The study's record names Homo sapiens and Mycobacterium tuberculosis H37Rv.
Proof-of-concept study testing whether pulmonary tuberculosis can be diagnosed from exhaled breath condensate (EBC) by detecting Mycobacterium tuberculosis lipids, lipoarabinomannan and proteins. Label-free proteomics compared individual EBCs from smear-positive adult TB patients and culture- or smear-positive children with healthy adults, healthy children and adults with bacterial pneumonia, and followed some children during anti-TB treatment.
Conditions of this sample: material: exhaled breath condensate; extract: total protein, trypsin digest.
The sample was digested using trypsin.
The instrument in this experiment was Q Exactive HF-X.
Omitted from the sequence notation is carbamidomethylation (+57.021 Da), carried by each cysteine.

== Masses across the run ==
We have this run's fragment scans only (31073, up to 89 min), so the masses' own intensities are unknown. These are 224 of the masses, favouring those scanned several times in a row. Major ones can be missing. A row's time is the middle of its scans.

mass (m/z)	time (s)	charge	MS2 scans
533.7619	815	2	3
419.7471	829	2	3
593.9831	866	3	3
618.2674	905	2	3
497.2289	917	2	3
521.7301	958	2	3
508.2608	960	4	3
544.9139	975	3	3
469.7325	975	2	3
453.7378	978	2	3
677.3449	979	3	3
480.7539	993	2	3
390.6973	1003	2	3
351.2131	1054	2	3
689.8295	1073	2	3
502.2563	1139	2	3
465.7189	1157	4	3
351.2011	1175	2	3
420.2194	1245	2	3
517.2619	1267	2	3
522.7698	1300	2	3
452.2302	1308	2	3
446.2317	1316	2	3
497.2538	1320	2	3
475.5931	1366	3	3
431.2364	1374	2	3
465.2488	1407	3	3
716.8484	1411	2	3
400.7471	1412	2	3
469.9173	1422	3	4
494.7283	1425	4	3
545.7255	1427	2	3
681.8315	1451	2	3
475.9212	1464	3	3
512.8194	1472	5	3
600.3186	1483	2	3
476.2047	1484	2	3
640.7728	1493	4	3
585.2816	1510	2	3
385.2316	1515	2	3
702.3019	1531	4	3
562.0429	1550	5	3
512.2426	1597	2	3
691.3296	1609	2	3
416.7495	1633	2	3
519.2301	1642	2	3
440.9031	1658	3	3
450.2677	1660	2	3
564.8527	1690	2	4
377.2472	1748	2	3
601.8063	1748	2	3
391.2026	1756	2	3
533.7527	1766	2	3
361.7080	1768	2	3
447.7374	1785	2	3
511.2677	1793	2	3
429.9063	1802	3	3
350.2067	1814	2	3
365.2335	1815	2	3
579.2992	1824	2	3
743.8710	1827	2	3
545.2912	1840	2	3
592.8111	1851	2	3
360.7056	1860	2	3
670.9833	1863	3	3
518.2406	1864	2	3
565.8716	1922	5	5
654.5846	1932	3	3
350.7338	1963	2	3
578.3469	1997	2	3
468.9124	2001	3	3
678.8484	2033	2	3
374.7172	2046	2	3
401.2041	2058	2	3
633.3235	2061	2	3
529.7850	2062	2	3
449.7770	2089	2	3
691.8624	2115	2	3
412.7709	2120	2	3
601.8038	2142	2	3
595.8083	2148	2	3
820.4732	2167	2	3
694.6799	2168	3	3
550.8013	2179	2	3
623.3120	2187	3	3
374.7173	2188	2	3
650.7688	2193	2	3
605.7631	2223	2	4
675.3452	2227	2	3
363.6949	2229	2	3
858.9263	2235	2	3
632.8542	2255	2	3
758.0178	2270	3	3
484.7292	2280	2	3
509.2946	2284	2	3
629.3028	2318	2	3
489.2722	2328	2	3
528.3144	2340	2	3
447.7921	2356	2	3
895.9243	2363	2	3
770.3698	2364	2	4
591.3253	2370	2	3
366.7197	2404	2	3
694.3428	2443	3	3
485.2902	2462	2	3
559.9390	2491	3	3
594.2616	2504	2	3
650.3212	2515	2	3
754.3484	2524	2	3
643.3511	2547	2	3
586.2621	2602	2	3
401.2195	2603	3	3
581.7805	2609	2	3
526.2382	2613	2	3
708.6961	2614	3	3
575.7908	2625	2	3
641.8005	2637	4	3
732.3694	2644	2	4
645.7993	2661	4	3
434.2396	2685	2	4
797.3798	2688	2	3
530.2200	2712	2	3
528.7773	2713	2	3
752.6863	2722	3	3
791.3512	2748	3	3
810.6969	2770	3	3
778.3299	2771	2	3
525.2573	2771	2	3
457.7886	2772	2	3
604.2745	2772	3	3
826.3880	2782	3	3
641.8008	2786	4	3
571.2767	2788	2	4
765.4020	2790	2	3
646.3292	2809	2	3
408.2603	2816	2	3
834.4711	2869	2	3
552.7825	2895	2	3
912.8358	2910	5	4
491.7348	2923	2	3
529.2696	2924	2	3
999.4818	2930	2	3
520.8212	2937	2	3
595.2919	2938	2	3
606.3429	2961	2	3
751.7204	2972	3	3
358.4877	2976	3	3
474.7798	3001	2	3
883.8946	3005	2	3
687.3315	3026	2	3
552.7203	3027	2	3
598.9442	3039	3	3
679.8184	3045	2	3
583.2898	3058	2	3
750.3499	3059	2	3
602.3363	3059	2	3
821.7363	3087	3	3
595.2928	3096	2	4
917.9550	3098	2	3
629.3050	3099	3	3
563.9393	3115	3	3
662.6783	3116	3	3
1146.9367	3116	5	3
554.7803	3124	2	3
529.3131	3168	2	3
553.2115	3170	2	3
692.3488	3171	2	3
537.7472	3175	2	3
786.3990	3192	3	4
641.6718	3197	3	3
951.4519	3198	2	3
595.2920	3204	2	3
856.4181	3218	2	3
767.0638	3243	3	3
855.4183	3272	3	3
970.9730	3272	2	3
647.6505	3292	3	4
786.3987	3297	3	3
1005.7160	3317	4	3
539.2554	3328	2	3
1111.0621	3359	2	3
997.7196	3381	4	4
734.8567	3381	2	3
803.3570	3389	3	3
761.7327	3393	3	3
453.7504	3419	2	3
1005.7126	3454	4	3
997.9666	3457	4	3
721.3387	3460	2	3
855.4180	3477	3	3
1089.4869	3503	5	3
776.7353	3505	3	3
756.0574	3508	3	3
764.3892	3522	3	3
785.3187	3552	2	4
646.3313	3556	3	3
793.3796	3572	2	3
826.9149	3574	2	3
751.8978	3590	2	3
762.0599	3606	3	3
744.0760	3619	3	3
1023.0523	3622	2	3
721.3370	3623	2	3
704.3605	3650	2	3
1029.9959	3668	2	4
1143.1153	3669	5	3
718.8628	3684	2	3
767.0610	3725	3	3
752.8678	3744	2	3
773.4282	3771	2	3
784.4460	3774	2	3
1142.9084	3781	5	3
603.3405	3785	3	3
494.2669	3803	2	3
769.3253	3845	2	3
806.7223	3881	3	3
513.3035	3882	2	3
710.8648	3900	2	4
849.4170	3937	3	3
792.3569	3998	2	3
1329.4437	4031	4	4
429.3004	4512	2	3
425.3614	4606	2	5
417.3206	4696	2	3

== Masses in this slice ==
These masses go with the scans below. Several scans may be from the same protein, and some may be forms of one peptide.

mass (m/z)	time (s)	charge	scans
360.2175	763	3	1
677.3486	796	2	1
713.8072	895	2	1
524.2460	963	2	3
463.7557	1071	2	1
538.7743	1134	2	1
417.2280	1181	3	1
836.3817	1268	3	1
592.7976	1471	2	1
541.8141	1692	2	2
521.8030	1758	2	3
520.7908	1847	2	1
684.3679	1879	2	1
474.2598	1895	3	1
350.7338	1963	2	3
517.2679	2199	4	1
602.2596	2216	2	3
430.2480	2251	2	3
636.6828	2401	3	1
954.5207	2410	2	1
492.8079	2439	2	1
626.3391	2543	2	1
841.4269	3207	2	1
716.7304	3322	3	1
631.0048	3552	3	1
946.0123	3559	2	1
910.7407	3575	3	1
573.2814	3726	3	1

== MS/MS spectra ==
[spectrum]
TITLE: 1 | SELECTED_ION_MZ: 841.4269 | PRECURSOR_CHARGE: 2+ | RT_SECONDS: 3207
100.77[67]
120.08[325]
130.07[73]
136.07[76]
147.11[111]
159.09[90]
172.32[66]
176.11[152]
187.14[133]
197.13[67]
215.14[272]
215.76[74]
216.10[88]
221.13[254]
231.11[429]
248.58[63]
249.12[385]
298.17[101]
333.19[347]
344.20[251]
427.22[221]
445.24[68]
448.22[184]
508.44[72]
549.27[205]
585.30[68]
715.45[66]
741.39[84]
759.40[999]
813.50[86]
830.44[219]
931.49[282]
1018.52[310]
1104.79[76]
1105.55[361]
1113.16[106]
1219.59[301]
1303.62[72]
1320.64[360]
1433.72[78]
Marked peaks: 147.11 = y(1) +K | 333.19 = y(2) +W | 448.22 = y(3) +D | 549.27 = y(4) +T | 759.40 = y(6) +PL | 830.44 = y(7) +A | 931.49 = y(8) +T | 1018.52 = y(9) +S | 1105.55 = y(10) +S | 1219.59 = y(11) +N | 1320.64 = y(12) +T | 1433.72 = y(13) +I | 249.12 = b(2) +FT | 741.39 = y(6)-H2O | 1303.62 = y(12)-NH3 | 231.11 = b(2)-H2O | 344.20 = b(3)-H2O | 445.24 = b(4)-H2O | 221.13 = a(2) | 187.14 = internal TI-CO | 197.13 = internal TI-H2O | 215.14 = internal TI | 216.10 = internal TN | 427.22 = internal PLTD | 120.08 = Imm-F | 159.09 = Imm-W
Sequence: FTITNSSTAPLTDWK, probability 99%
Protein: Cellulose/chitin binding protein Rv1987 (CBD2, P9WLQ1, Mycobacterium tuberculosis)

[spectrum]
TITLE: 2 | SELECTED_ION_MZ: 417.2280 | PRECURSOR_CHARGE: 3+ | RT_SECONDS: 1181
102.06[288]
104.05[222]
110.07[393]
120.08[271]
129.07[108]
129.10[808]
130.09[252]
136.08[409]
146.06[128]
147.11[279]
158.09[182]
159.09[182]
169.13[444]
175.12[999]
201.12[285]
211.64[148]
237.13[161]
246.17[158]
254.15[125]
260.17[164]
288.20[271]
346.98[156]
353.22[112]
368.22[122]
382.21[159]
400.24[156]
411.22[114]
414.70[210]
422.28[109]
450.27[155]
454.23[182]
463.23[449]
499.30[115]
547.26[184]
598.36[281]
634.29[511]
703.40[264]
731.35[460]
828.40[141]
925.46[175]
Marked peaks: 175.12 = y(1) +R | 547.26 = y(4) +EGW | 634.29 = y(5) +S | 731.35 = y(6) +P | 828.40 = y(7) +P | 414.70 = y(7)++ | 925.46 = y(8) +P | 463.23 = y(8)++ | 422.28 = b(4) | 211.64 = b(4)++ | 260.17 = b(5)++ +P | 158.09 = y(1)-NH3 | 454.23 = y(8)-H2O++ | 169.13 = a(2) | 411.22 = parent-H2O+++ | 102.06 = Imm-E | 159.09 = Imm-W
Sequence: PVKPPPSEGWR, probability 99%
Protein: Conserved protein (Rv0530, O06396, Mycobacterium tuberculosis)

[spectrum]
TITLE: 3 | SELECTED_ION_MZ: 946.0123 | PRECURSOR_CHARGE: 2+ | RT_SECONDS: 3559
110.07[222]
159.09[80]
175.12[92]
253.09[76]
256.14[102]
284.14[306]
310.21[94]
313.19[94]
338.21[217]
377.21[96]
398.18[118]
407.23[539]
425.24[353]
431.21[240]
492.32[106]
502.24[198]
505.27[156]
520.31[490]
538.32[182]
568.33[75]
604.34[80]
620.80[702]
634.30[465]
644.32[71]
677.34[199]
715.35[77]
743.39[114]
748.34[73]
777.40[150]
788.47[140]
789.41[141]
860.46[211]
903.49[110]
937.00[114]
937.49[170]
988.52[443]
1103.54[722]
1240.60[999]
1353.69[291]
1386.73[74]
Marked peaks: 175.12 = y(1) +R | 377.21 = y(3) +TT | 505.27 = y(4) +Q | 604.34 = y(5) +V | 789.41 = y(7) +NA | 860.46 = y(8) +A | 988.52 = y(9) +Q | 1103.54 = y(10) +D | 1240.60 = y(11) +H | 620.80 = y(11)++ | 1353.69 = y(12) +I | 677.34 = y(12)++ | 777.40 = y(14)++ +SL | 338.21 = b(3) +[Gln->pyro-Glu]-QLI | 425.24 = b(4) +S | 538.32 = b(5) +L | 788.47 = b(7) +IH | 903.49 = b(8) +D | 1386.73 = b(13) | 407.23 = b(4)-H2O | 520.31 = b(5)-H2O | 310.21 = a(3) | 937.00 = parent-H2O++ | 937.49 = parent-NH3++ | 253.09 = internal HD | 110.07 = Imm-H
Sequence: [Gln->pyro-Glu]-QLISLIHDQANAVQTTR, probability 90%
Protein: ESX-1 secretion-associated protein EspA (espA, P9WJE1, Mycobacterium tuberculosis)

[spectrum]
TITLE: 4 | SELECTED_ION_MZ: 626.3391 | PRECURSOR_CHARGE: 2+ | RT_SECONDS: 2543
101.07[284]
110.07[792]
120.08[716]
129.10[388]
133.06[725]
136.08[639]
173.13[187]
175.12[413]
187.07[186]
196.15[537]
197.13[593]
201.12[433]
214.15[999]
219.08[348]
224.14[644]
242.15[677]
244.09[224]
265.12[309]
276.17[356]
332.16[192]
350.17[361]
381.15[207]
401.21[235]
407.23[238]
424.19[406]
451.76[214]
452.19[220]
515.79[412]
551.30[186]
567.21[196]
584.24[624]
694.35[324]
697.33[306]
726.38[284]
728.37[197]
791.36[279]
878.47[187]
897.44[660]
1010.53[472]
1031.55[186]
Marked peaks: 133.06 = y(1) +N | 584.24 = y(5) | 697.33 = y(6) +I | 897.44 = y(8) +SL | 1010.53 = y(9) +I | 242.15 = b(2) +QL | 187.07 = y(2)-NH3 | 567.21 = y(5)-NH3 | 224.14 = b(2)-H2O | 451.76 = b(8)-H2O++ | 1031.55 = b(9)-NH3 | 515.79 = b(9)-H2O++ | 551.30 = b(10)-H2O++ | 101.07 = a(1) | 214.15 = a(2) | 173.13 = internal IS-CO | 201.12 = internal IS | 244.09 = internal DQ | 381.15 = internal HDQ | 452.19 = internal HDQA | 110.07 = Imm-H
Sequence: QLISLIHDQAN, probability 99%
Protein: ESX-1 secretion-associated protein EspA (espA, P9WJE1, Mycobacterium tuberculosis)

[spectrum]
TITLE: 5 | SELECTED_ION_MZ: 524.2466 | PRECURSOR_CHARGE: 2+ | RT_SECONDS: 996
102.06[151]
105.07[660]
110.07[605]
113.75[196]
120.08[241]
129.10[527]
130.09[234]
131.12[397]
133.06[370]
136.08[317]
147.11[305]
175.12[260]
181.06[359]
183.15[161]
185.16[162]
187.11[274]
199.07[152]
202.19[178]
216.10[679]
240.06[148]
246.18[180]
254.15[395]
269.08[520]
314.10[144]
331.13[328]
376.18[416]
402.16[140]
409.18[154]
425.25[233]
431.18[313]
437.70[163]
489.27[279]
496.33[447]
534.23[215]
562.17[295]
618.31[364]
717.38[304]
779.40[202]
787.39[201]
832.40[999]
Marked peaks: 147.11 = y(1) +K | 376.18 = y(4) +GGD | 489.27 = y(5) +L | 618.31 = y(6) +E | 717.38 = y(7) +V | 832.40 = y(8) +D | 216.10 = b(2) +SQ | 331.13 = b(3) +D | 129.10 = y(1)-H2O | 130.09 = y(1)-NH3 | 199.07 = b(2)-NH3 | 314.10 = b(3)-NH3 | 102.06 = Imm-E
Sequence: SQDVELGGDK, probability 90%
Protein: Conserved protein (Rv3099c, O05777, Mycobacterium tuberculosis)

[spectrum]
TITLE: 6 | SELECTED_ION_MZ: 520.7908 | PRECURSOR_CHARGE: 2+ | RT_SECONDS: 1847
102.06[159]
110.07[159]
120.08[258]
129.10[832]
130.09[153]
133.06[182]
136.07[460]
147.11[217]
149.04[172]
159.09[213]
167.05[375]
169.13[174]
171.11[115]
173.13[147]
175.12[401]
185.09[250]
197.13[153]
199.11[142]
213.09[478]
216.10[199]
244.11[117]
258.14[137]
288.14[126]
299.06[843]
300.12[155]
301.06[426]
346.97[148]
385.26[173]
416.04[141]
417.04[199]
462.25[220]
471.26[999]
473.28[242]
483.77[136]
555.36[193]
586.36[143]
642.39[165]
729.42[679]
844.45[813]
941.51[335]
Marked peaks: 175.12 = y(1) +R | 385.26 = y(3) +PL | 555.36 = y(5) +GL | 642.39 = y(6) +S | 729.42 = y(7) +S | 844.45 = y(8) +D | 941.51 = y(9) +P | 471.26 = y(9)++ | 197.13 = b(2) +VP | 462.25 = y(9)-H2O++ | 169.13 = a(2) | 258.14 = internal SGL | 300.12 = internal PDS
Sequence: VPDSSGLPLR, probability 99%
Protein: Vesiculogenesis and immune response regulator (virR, P96277, Mycobacterium tuberculosis)

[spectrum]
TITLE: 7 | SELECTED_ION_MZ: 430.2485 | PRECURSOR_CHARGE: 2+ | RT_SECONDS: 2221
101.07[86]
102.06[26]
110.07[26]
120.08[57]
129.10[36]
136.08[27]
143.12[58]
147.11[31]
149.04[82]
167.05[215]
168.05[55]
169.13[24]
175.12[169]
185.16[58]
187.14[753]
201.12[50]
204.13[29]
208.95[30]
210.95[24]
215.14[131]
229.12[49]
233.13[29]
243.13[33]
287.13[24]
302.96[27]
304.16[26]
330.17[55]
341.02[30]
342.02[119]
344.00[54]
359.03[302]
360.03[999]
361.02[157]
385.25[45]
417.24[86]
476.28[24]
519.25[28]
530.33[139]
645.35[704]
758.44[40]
Marked peaks: 175.12 = y(1) +R | 304.16 = y(2) +E | 417.24 = y(3) +L | 530.33 = y(4) +I | 645.35 = y(5) +D | 758.44 = y(6) +L | 215.14 = b(2) +TL | 330.17 = b(3) +D | 287.13 = y(2)-NH3 | 187.14 = a(2) | 201.12 = internal LD-CO | 229.12 = internal LD | 243.13 = internal LE | 102.06 = Imm-E
Sequence: TLDILER, probability 99%
Protein: Conserved protein (Rv0530, O06396, Mycobacterium tuberculosis)

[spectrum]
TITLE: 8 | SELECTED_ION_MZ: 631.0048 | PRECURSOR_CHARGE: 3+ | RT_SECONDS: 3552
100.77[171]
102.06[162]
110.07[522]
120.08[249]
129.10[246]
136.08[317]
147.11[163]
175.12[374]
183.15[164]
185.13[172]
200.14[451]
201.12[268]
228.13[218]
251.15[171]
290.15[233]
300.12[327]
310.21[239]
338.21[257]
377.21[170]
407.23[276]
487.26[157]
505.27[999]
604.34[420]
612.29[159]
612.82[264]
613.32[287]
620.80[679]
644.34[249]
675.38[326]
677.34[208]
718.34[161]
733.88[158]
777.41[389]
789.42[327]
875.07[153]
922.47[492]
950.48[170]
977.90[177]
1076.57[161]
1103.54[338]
The same neutral mass as scan 3, at another charge and at about the same time. Recurring here: that scan's y(3), y(4), y(5), y(7), y(10), y(11)++, y(12)++ and y(14)++.
Marked peaks: 175.12 = y(1) +R | 377.21 = y(3) +TT | 505.27 = y(4) +Q | 604.34 = y(5) +V | 675.38 = y(6) +A | 789.42 = y(7) +N | 1103.54 = y(10) +DQA | 620.80 = y(11)++ +H | 677.34 = y(12)++ +I | 733.88 = y(13)++ +L | 777.41 = y(14)++ +S | 338.21 = b(3) +[Gln->pyro-Glu]-QLI | 644.34 = b(12)++ | 487.26 = y(4)-H2O | 612.29 = y(11)-NH3++ | 407.23 = b(4)-H2O | 310.21 = a(3) | 200.14 = internal VQ-CO | 201.12 = internal IS | 228.13 = internal VQ | 251.15 = internal IH | 110.07 = Imm-H
Sequence: [Gln->pyro-Glu]-QLISLIHDQANAVQTTR, probability 99%
Protein: ESX-1 secretion-associated protein EspA (espA, P9WJE1, Mycobacterium tuberculosis)

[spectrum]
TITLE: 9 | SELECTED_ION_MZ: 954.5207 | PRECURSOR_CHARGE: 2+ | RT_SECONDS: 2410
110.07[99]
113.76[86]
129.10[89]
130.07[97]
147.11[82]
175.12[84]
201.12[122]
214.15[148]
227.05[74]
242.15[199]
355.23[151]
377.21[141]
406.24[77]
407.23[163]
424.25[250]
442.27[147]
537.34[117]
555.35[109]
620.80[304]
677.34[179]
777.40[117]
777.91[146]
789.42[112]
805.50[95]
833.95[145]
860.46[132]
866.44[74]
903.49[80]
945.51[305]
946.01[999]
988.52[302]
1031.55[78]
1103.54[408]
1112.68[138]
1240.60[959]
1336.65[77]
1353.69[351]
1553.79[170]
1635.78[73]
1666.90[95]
Against scan 3, this peptide measures about 17.02 Da heavier. Recurring here: scan 3's y(8), y(9), y(10), y(11), y(11)++, y(12), y(12)++ and y(14)++. Shifted by that mass: that scan's b(3) to 355.23, b(4) to 442.27, b(5) to 555.35, b(7) to 805.50.
Marked peaks: 175.12 = y(1) +R | 377.21 = y(3) +TT | 789.42 = y(7) | 860.46 = y(8) +A | 988.52 = y(9) +Q | 1103.54 = y(10) +D | 1240.60 = y(11) +H | 620.80 = y(11)++ | 1353.69 = y(12) +I | 677.34 = y(12)++ | 1553.79 = y(14) +SL | 777.40 = y(14)++ | 1666.90 = y(15) +I | 833.95 = y(15)++ | 242.15 = b(2) +QL | 355.23 = b(3) +I | 442.27 = b(4) +S | 555.35 = b(5) +L | 805.50 = b(7) +IH | 1336.65 = y(12)-NH3 | 424.25 = b(4)-H2O | 537.34 = b(5)-H2O | 903.49 = b(8)-NH3 | 1031.55 = b(9)-NH3 | 214.15 = a(2) | 945.51 = parent-H2O++ | 946.01 = parent-NH3++ | 201.12 = internal IS | 110.07 = Imm-H | 777.91 = y(14)++ 13C
Sequence: QLISLIHDQANAVQTTR, probability 99%
Protein: ESX-1 secretion-associated protein EspA (espA, P9WJE1, Mycobacterium tuberculosis)

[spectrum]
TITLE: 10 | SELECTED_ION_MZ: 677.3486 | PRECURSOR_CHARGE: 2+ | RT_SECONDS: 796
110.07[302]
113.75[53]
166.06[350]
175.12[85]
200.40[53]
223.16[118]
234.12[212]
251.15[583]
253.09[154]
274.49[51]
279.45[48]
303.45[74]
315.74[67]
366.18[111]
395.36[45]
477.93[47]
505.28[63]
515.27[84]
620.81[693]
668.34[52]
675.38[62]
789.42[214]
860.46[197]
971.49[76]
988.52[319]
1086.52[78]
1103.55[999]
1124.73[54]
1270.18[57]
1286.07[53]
Relative to scan 9, the neutral mass is about 554.34 Da lighter. Recurring here: that scan's y(1), y(7), y(8), y(9), y(10) and y(11)++. Shifted by that mass: that scan's b(7) to 251.15 (b(2) here).
Marked peaks: 175.12 = y(1) +R | 505.28 = y(4) +QTT | 675.38 = y(6) +AV | 789.42 = y(7) +N | 860.46 = y(8) +A | 988.52 = y(9) +Q | 1103.55 = y(10) +D | 620.81 = y(11)++ +H | 251.15 = b(2) +IH | 366.18 = b(3) +D | 971.49 = y(9)-NH3 | 1086.52 = y(10)-NH3 | 223.16 = a(2) | 253.09 = internal HD | 110.07 = Imm-H
Sequence: IHDQANAVQTTR, probability 99%
Protein: ESX-1 secretion-associated protein EspA (espA, P9WJE1, Mycobacterium tuberculosis)

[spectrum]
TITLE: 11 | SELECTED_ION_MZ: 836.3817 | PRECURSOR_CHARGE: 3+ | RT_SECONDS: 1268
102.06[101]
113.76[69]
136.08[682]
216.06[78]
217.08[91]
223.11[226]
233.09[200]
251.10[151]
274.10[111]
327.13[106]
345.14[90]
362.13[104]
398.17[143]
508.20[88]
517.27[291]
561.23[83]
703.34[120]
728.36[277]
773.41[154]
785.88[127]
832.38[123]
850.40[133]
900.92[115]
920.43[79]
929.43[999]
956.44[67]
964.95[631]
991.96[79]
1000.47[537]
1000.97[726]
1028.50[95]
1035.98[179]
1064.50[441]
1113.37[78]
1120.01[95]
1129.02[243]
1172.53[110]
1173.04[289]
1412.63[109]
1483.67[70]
Marked peaks: 517.27 = y(6) | 703.34 = y(8) +AD | 832.38 = y(9) +E | 1028.50 = y(11) +PV | 728.36 = y(15)++ | 785.88 = y(16)++ +D | 850.40 = y(17)++ +E | 900.92 = y(18)++ +T | 929.43 = y(19)++ +G | 964.95 = y(20)++ +A | 1000.47 = y(21)++ +A | 1035.98 = y(22)++ +A | 1064.50 = y(23)++ +G | 1129.02 = y(24)++ +E | 1172.53 = y(25)++ +S | 251.10 = b(2) +YS | 508.20 = b(5) +EGA | 920.43 = y(19)-H2O++ | 956.44 = y(20)-NH3++ | 991.96 = y(21)-NH3++ | 1120.01 = y(24)-H2O++ | 233.09 = b(2)-H2O | 362.13 = b(3)-H2O | 561.23 = b(6)-H2O | 223.11 = a(2) | 217.08 = internal SE | 274.10 = internal SEG | 345.14 = internal SEGA | 102.06 = Imm-E | 136.08 = Imm-Y | 1000.97 = y(21)++ 13C | 1173.04 = y(25)++ 13C
Sequence: YSEGAAAGTEDAERAPVEADAGGGQK, probability 99%
Protein: ESX-1 secretion-associated protein EspA (espA, P9WJE1, Mycobacterium tuberculosis)

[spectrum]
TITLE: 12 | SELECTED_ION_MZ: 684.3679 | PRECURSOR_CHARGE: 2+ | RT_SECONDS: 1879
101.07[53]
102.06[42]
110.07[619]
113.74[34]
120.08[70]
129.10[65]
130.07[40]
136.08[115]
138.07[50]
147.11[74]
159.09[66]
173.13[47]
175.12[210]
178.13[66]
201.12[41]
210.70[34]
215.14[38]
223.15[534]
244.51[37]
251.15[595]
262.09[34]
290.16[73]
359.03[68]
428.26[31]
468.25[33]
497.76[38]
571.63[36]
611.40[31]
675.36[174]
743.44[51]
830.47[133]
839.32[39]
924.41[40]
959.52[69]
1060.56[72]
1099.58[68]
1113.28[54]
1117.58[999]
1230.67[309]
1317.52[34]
Marked peaks: 175.12 = y(1) +R | 743.44 = y(7) | 830.47 = y(8) +S | 959.52 = y(9) +E | 1060.56 = y(10) +T | 1117.58 = y(11) +G | 1230.67 = y(12) +L | 251.15 = b(2) +HL | 1099.58 = y(11)-H2O | 290.16 = b(3)-H2O | 223.15 = a(2) | 675.36 = parent-H2O++ | 102.06 = Imm-E | 110.07 = Imm-H
Sequence: HLGTESGVGLLER, probability 99%
Protein: Conserved protein (Rv3099c, O05777, Mycobacterium tuberculosis)

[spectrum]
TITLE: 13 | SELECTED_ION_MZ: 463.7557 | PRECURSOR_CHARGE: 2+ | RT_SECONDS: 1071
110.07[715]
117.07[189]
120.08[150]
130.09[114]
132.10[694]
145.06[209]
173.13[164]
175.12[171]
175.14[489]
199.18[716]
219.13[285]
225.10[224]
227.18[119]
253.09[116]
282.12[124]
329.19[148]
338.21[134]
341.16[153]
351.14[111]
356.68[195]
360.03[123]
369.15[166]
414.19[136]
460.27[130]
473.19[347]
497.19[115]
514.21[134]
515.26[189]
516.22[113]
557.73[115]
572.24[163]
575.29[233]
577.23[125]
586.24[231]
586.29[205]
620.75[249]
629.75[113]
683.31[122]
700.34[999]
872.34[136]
Marked peaks: 175.12 = y(1) +R | 329.19 = y(3) +GP | 515.26 = y(5) +GE | 586.29 = y(6) +A | 700.34 = y(7) +N | 227.18 = b(2) +LI | 683.31 = y(7)-NH3 | 199.18 = a(2)
Sequence: LINAGEGPR, probability 99%
Protein: Conserved protein (Rv0530, O06396, Mycobacterium tuberculosis)

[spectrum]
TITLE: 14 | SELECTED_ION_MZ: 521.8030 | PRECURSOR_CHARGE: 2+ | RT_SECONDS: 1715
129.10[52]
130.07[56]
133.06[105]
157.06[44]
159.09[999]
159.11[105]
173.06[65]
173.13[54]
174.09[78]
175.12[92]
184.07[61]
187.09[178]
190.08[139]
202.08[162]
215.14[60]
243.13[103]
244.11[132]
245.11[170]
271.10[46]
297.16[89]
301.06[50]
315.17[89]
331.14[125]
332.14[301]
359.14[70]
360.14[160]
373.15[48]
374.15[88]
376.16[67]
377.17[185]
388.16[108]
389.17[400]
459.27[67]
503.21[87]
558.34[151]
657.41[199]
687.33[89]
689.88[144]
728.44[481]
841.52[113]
Marked peaks: 175.12 = y(1) +R | 459.27 = y(4) +NAV | 558.34 = y(5) +V | 657.41 = y(6) +V | 728.44 = y(7) +A | 841.52 = y(8) +I | 202.08 = b(2) +NS | 315.17 = b(3) +I | 184.07 = b(2)-H2O | 297.16 = b(3)-H2O | 174.09 = a(2)
Sequence: NSIAVVNAVR, probability 99%
Protein: Conserved protein (Rv0530, O06396, Mycobacterium tuberculosis)

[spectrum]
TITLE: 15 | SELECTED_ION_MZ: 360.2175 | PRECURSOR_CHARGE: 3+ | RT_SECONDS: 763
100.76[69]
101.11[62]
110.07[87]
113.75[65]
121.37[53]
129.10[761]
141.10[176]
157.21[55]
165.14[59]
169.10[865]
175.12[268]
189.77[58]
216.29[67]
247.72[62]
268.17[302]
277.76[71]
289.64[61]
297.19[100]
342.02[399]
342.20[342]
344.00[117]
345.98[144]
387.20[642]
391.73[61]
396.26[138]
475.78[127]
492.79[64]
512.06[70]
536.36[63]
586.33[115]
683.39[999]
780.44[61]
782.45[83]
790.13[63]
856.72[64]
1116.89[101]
Marked peaks: 175.12 = y(1) +R | 387.20 = y(3) +PD | 586.33 = y(5) +AK | 683.39 = y(6) +P | 342.20 = y(6)++ | 782.45 = y(7) +V | 391.73 = y(7)++ | 475.78 = y(9)++ +PA | 297.19 = b(3) +KPA | 396.26 = b(4) +V | 101.11 = a(1) | 141.10 = internal PA-CO | 169.10 = internal PA | 268.17 = internal PAV
Sequence: KPAVPAKPDR, probability 99%
Protein: proton-translocating NAD(P)(+) transhydrogenase (pntAb, P96833, Mycobacterium tuberculosis)

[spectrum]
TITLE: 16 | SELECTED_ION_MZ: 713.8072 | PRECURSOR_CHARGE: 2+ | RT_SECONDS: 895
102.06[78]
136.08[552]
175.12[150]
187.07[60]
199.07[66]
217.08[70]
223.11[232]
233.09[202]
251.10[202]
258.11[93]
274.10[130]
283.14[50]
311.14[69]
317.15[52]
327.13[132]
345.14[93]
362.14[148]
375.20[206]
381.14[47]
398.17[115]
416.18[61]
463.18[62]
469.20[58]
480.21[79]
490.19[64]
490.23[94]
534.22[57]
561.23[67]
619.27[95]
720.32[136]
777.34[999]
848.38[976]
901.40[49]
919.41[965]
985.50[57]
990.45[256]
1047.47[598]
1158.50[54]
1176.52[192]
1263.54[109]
Marked peaks: 175.12 = y(1) +R | 375.20 = y(3) +AE | 490.23 = y(4) +D | 619.27 = y(5) +E | 720.32 = y(6) +T | 777.34 = y(7) +G | 848.38 = y(8) +A | 919.41 = y(9) +A | 990.45 = y(10) +A | 1047.47 = y(11) +G | 1176.52 = y(12) +E | 1263.54 = y(13) +S | 251.10 = b(2) +YS | 416.18 = y(8)-NH3++ | 901.40 = y(9)-H2O | 1158.50 = y(12)-H2O | 233.09 = b(2)-H2O | 362.14 = b(3)-H2O | 490.19 = b(5)-H2O | 561.23 = b(6)-H2O | 223.11 = a(2) | 187.07 = internal EG | 199.07 = internal SE-H2O | 217.08 = internal SE | 258.11 = internal EGA | 274.10 = internal SEG | 345.14 = internal SEGA | 102.06 = Imm-E | 136.08 = Imm-Y
Sequence: YSEGAAAGTEDAER, probability 99%
Protein: ESX-1 secretion-associated protein EspA (espA, P9WJE1, Mycobacterium tuberculosis)

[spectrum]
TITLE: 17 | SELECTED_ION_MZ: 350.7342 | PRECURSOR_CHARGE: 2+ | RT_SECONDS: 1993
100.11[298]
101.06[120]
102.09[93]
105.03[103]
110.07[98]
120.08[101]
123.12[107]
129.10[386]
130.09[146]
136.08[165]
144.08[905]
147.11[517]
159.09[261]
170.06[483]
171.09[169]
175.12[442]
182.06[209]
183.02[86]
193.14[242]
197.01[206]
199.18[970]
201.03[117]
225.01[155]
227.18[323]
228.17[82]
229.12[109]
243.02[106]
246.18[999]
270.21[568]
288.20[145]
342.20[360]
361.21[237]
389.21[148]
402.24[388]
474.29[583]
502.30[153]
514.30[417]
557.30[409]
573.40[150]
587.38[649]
Marked peaks: none made
Sequence: none found

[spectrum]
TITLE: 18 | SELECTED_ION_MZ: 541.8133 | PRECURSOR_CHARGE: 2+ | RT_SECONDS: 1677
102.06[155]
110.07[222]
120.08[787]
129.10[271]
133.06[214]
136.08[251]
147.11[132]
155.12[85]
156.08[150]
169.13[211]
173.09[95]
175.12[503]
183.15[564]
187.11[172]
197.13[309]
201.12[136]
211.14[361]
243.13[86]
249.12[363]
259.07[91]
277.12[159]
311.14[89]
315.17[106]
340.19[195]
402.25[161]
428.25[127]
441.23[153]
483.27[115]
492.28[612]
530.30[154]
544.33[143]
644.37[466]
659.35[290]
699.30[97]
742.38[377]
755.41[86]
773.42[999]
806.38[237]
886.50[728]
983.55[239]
Marked peaks: 175.12 = y(1) +R | 644.37 = y(6) | 773.42 = y(7) +E | 886.50 = y(8) +L | 983.55 = y(9) +P | 492.28 = y(9)++ | 197.13 = b(2) +VP | 755.41 = y(7)-H2O | 483.27 = y(9)-H2O++ | 169.13 = a(2) | 340.19 = internal PLE | 441.23 = internal PLET | 102.06 = Imm-E
Sequence: VPLETPATVR, probability 99%
Protein: Conserved protein (Rv0530, O06396, Mycobacterium tuberculosis)

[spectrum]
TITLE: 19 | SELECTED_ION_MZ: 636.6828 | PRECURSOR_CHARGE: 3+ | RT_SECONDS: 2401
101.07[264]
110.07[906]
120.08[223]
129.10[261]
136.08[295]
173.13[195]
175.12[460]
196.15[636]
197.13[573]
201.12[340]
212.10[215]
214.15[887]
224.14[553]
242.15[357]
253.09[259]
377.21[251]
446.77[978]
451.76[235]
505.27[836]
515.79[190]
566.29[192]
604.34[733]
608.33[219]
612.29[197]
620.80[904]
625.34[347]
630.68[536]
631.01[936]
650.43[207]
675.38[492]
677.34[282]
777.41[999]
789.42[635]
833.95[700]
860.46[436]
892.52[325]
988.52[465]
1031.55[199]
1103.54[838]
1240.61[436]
Same neutral mass as scan 9, at another charge and at about the same time. The peaks in common include scan 9's y(8), y(9), y(10), y(11), y(11)++, y(12)++, y(14)++ and y(15)++.
Marked peaks: 175.12 = y(1) +R | 377.21 = y(3) +TT | 505.27 = y(4) +Q | 604.34 = y(5) +V | 675.38 = y(6) +A | 789.42 = y(7) +N | 860.46 = y(8) +A | 988.52 = y(9) +Q | 1103.54 = y(10) +D | 1240.61 = y(11) +H | 620.80 = y(11)++ | 677.34 = y(12)++ +I | 777.41 = y(14)++ +SL | 833.95 = y(15)++ +I | 242.15 = b(2) +QL | 612.29 = y(11)-NH3++ | 224.14 = b(2)-H2O | 650.43 = b(6)-H2O | 451.76 = b(8)-H2O++ | 1031.55 = b(9)-NH3 | 515.79 = b(9)-H2O++ | 608.33 = b(11)-H2O++ | 101.07 = a(1) | 214.15 = a(2) | 630.68 = parent-H2O+++ | 631.01 = parent-NH3+++ | 173.13 = internal IS-CO | 201.12 = internal IS | 253.09 = internal HD | 110.07 = Imm-H
Sequence: QLISLIHDQANAVQTTR, probability 99%
Protein: ESX-1 secretion-associated protein EspA (espA, P9WJE1, Mycobacterium tuberculosis)

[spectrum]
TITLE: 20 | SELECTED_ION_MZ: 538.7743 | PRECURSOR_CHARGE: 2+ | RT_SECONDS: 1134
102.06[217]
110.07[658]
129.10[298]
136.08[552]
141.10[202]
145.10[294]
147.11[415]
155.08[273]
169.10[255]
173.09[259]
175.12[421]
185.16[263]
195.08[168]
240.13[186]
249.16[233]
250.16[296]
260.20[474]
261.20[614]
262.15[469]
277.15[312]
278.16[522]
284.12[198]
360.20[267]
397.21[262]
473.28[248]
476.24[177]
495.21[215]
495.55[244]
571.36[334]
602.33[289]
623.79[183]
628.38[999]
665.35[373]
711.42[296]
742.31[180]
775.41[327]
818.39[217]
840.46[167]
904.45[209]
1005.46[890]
Marked peaks: 175.12 = y(1) +R | 262.15 = y(2) +S | 571.36 = y(5) +PLV | 628.38 = y(6) +G | 775.41 = y(7) +M[Oxidation] | 904.45 = y(8) +E | 173.09 = b(2) +AT | 711.42 = y(7)-CH4SO | 840.46 = y(8)-CH4SO | 155.08 = b(2)-H2O | 284.12 = b(3)-H2O | 145.10 = a(2) | 102.06 = Imm-E
Sequence: ATEM[Oxidation]GPLVSR, probability 99%
Protein: Putative succinate-semialdehyde dehydrogenase [NADP(+)] 2 (aldC, O33340, Mycobacterium tuberculosis)

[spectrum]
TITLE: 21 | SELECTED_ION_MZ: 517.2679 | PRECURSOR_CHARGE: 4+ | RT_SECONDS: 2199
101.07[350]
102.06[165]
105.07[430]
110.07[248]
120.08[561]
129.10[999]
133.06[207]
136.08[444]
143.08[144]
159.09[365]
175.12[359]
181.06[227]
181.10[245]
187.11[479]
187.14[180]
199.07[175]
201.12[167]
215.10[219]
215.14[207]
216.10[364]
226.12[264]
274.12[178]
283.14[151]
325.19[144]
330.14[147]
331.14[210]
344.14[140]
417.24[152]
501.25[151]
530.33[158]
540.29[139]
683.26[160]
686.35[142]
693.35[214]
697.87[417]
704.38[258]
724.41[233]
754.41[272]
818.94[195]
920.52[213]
Marked peaks: 175.12 = y(1) +R | 417.24 = y(3) +LE | 530.33 = y(4) +I | 724.41 = y(6) +GH | 697.87 = y(13)++ | 754.41 = y(14)++ +L | 818.94 = y(15)++ +E | 216.10 = b(2) +SQ | 199.07 = b(2)-NH3 | 344.14 = internal DVE | 101.07 = Imm-Q | 102.06 = Imm-E | 110.07 = Imm-H
Sequence: SQDVELGGDKELAGHILER, probability 90%
Protein: Conserved protein (Rv3099c, O05777, Mycobacterium tuberculosis)

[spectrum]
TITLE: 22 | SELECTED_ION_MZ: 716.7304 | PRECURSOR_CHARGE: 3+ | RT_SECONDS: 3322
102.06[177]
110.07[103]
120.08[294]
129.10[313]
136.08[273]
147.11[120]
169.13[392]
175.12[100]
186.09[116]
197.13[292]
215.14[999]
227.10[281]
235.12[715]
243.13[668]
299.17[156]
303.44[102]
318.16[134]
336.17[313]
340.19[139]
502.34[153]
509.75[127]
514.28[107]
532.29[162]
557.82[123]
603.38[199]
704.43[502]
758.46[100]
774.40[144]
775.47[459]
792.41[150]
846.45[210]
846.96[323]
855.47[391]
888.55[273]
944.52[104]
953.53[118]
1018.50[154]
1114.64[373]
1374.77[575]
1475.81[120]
Marked peaks: 175.12 = y(1) +R | 502.34 = y(4) +TLL | 603.38 = y(5) +T | 704.43 = y(6) +T | 775.47 = y(7) +A | 888.55 = y(8) +L | 1114.64 = y(10) +PE | 557.82 = y(10)++ | 1374.77 = y(12) +PY | 1475.81 = y(13) +T | 855.47 = y(15)++ +PH | 953.53 = y(17)++ +PV | 243.13 = b(2) +LE | 340.19 = b(3) +P | 774.40 = b(7) | 846.45 = y(15)-H2O++ | 846.96 = y(15)-NH3++ | 944.52 = y(17)-H2O++ | 215.14 = a(2) | 169.13 = internal PV-CO | 197.13 = internal PV | 227.10 = internal EP | 235.12 = internal PH | 318.16 = internal PHT-H2O | 336.17 = internal PHT | 532.29 = internal PVPHT | 102.06 = Imm-E | 110.07 = Imm-H | 136.08 = Imm-Y
Sequence: LEPVPHTPYPELATTTLLR, probability 99%
Protein: Conserved protein (Rv0530, O06396, Mycobacterium tuberculosis)

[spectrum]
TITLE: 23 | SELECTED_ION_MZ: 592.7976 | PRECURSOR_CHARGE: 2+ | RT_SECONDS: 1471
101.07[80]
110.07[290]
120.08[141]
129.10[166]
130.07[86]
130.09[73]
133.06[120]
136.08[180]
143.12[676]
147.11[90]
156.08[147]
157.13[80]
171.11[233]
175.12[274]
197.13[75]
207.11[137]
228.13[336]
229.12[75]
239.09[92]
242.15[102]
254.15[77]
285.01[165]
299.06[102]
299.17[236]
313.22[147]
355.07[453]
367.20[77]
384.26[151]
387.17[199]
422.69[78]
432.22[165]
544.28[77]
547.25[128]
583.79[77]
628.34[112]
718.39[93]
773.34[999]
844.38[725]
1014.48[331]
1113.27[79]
Marked peaks: 175.12 = y(1) +R | 432.22 = y(3) +QE | 547.25 = y(4) +D | 773.34 = y(6) +PE | 387.17 = y(6)++ | 844.38 = y(7) +A | 422.69 = y(7)++ | 1014.48 = y(9) +GI | 171.11 = b(2) +GI | 228.13 = b(3) +G | 143.12 = a(2) | 583.79 = parent-H2O++ | 242.15 = internal GIA | 101.07 = Imm-Q
Sequence: GIGIAPEDQER, probability 99%
Protein: Sensor-like histidine kinase SenX3 (senX3, P9WGK5, Mycobacterium tuberculosis)

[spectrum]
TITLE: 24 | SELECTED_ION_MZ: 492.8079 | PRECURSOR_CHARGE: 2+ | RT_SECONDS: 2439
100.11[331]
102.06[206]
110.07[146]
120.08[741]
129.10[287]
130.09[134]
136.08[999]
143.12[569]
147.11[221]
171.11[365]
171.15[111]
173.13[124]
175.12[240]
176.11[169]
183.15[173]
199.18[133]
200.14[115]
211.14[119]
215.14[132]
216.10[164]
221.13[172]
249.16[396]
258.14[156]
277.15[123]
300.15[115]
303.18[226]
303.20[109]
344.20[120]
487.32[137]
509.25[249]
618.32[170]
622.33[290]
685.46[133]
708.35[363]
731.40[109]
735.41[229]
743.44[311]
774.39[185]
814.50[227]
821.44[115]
Marked peaks: 147.11 = y(1) +K | 303.20 = y(3) +VG | 487.32 = y(5) +AL | 685.46 = y(7) +VV | 814.50 = y(8) +E | 171.11 = b(2) +AV | 300.15 = b(3) +E | 129.10 = y(1)-H2O | 130.09 = y(1)-NH3 | 143.12 = a(2) | 102.06 = Imm-E
Sequence: AVEVVALVGK, probability 99%
Protein: 1,4-alpha-glucan branching enzyme GlgB (glgB, P9WN45, Mycobacterium tuberculosis)

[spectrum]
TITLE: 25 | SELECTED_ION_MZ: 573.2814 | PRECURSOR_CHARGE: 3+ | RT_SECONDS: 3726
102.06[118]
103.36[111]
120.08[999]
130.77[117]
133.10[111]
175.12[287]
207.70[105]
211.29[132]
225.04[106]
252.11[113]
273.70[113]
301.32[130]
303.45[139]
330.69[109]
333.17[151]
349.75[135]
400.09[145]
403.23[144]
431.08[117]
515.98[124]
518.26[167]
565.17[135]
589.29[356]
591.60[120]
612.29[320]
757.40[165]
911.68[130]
Marked peaks: 175.12 = y(1) +R | 403.23 = y(3) +LD | 518.26 = y(4) +D | 589.29 = y(5) +A | 252.11 = b(2) +NH | 612.29 = b(5) +VNF | 333.17 = b(3)-H2O | 102.06 = Imm-E | 120.08 = Imm-F
Sequence: NHVNFFQELADLDR, probability 90%
Protein: ESX-1 secretion-associated protein EspA (espA, P9WJE1, Mycobacterium tuberculosis)

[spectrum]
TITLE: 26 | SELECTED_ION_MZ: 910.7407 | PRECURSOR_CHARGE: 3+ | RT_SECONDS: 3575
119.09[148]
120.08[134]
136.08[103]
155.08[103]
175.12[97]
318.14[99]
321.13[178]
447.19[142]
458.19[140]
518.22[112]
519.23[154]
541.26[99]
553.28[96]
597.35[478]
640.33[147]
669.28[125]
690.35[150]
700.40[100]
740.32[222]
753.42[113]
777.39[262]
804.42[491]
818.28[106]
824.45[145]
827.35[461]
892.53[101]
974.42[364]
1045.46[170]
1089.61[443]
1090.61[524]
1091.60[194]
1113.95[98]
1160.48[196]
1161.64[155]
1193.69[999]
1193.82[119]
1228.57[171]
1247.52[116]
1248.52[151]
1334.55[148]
Marked peaks: 175.12 = y(1) +R | 669.28 = y(5) | 740.32 = y(6) +A | 827.35 = y(7) +S | 974.42 = y(8) +F | 1045.46 = y(9) +A | 1160.48 = y(10) +D | 1247.52 = y(11) +S | 1334.55 = y(12) +S | 155.08 = b(2) +GP | 541.26 = b(6) | 640.33 = b(7) +V | 753.42 = b(8) +L | 824.45 = b(9) +A | 1228.57 = b(13) | 458.19 = internal PASSD | 120.08 = Imm-F | 136.08 = Imm-Y | 1248.52 = y(11) 13C
Sequence: GPSGLEVLASDSDPASSDAFSADDYTR, probability 99%
Protein: Conserved protein (Rv0530, O06396, Mycobacterium tuberculosis)

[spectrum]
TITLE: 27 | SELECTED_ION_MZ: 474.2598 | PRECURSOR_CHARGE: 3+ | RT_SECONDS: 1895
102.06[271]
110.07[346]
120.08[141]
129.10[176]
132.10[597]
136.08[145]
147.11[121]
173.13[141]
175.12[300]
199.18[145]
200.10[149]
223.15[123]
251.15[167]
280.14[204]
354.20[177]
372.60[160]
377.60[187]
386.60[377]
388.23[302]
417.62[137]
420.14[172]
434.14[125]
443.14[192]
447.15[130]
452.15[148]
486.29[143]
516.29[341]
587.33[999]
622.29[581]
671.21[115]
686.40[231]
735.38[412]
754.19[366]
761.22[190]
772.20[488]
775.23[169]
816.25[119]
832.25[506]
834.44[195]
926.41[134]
Marked peaks: 175.12 = y(1) +R | 388.23 = y(3) +VN | 516.29 = y(4) +Q | 587.33 = y(5) +A | 686.40 = y(6) +V | 280.14 = b(3) +AAH | 622.29 = b(6) +LND | 735.38 = b(7) +L | 834.44 = b(8) +V | 110.07 = Imm-H
Sequence: AAHLNDLVAQVNR, probability 99%
Protein: Conserved protein (Rv0530, O06396, Mycobacterium tuberculosis)

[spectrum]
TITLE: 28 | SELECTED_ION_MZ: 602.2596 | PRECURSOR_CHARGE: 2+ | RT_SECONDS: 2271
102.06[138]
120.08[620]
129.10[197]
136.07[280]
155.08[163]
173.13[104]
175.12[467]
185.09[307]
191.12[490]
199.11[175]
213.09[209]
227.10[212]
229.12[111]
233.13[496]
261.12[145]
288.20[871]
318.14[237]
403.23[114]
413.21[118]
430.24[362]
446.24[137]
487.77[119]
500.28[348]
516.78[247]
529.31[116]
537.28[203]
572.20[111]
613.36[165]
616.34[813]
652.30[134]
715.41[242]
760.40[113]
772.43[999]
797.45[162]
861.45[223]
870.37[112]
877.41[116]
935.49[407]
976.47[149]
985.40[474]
Marked peaks: none made
Sequence: unknown
Part of the spectrum fits: DPETM[Oxidation]IPDIR, charge 2, m/z 601.79; its peaks: 175.12 = y(1) | 213.09 = b(2) | 288.20 = y(2) | 403.23 = y(3) | 500.28 = y(4) | 613.36 = y(5) | 760.40 = y(6) | 861.45 = y(7)

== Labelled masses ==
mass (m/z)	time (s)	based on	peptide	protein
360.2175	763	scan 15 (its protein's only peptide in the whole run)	KPAVPAKPDR	pntAb (rests on one peptide)
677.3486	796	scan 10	IHDQANAVQTTR	espA
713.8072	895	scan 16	YSEGAAAGTEDAER	espA
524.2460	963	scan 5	SQDVELGGDK	Conserved protein (O05777)
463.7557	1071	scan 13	LINAGEGPR	Conserved protein (O06396)
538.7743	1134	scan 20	ATEM[Oxidation]GPLVSR	aldC
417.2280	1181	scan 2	PVKPPPSEGWR	Conserved protein (O06396)
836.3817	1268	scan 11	YSEGAAAGTEDAERAPVEADAGGGQK	espA
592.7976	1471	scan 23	GIGIAPEDQER	senX3
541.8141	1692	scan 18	VPLETPATVR	Conserved protein (O06396)
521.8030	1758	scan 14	NSIAVVNAVR	Conserved protein (O06396)
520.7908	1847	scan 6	VPDSSGLPLR	virR
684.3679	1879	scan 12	HLGTESGVGLLER	Conserved protein (O05777)
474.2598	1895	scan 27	AAHLNDLVAQVNR	Conserved protein (O06396)
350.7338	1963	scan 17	unassigned	-
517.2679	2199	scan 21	SQDVELGGDKELAGHILER	Conserved protein (O05777)
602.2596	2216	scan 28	unassigned	-
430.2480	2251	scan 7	TLDILER	Conserved protein (O06396)
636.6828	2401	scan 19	QLISLIHDQANAVQTTR	espA
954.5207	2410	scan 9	QLISLIHDQANAVQTTR	espA
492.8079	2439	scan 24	AVEVVALVGK	glgB
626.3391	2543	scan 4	QLISLIHDQAN	espA
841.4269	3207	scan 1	FTITNSSTAPLTDWK	CBD2
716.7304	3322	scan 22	LEPVPHTPYPELATTTLLR	Conserved protein (O06396)
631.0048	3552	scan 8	[Gln->pyro-Glu]-QLISLIHDQANAVQTTR	espA
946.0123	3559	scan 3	[Gln->pyro-Glu]-QLISLIHDQANAVQTTR	espA
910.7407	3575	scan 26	GPSGLEVLASDSDPASSDAFSADDYTR	Conserved protein (O06396)
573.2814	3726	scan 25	NHVNFFQELADLDR	espA

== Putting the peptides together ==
- Scans 2, 7, 13, 14, 18, 22, 26 and 27: 8 peptides of Conserved protein (Rv0530, O06396, Mycobacterium tuberculosis). These scans cover residues 85-114, 124-145, 199-208, 230-263 and 323-332 of its 405 residues.
- Scans 3, 4, 8, 9, 10, 11, 16, 19 and 25: 6 peptides of ESX-1 secretion-associated protein EspA (espA, P9WJE1, Mycobacterium tuberculosis). These scans cover residues 69-99 and 360-385 of its 392 residues.
- Scans 5, 12 and 21: 3 peptides of Conserved protein (Rv3099c, O05777, Mycobacterium tuberculosis). These scans cover residues 96-108 and 260-278 of its 283 residues.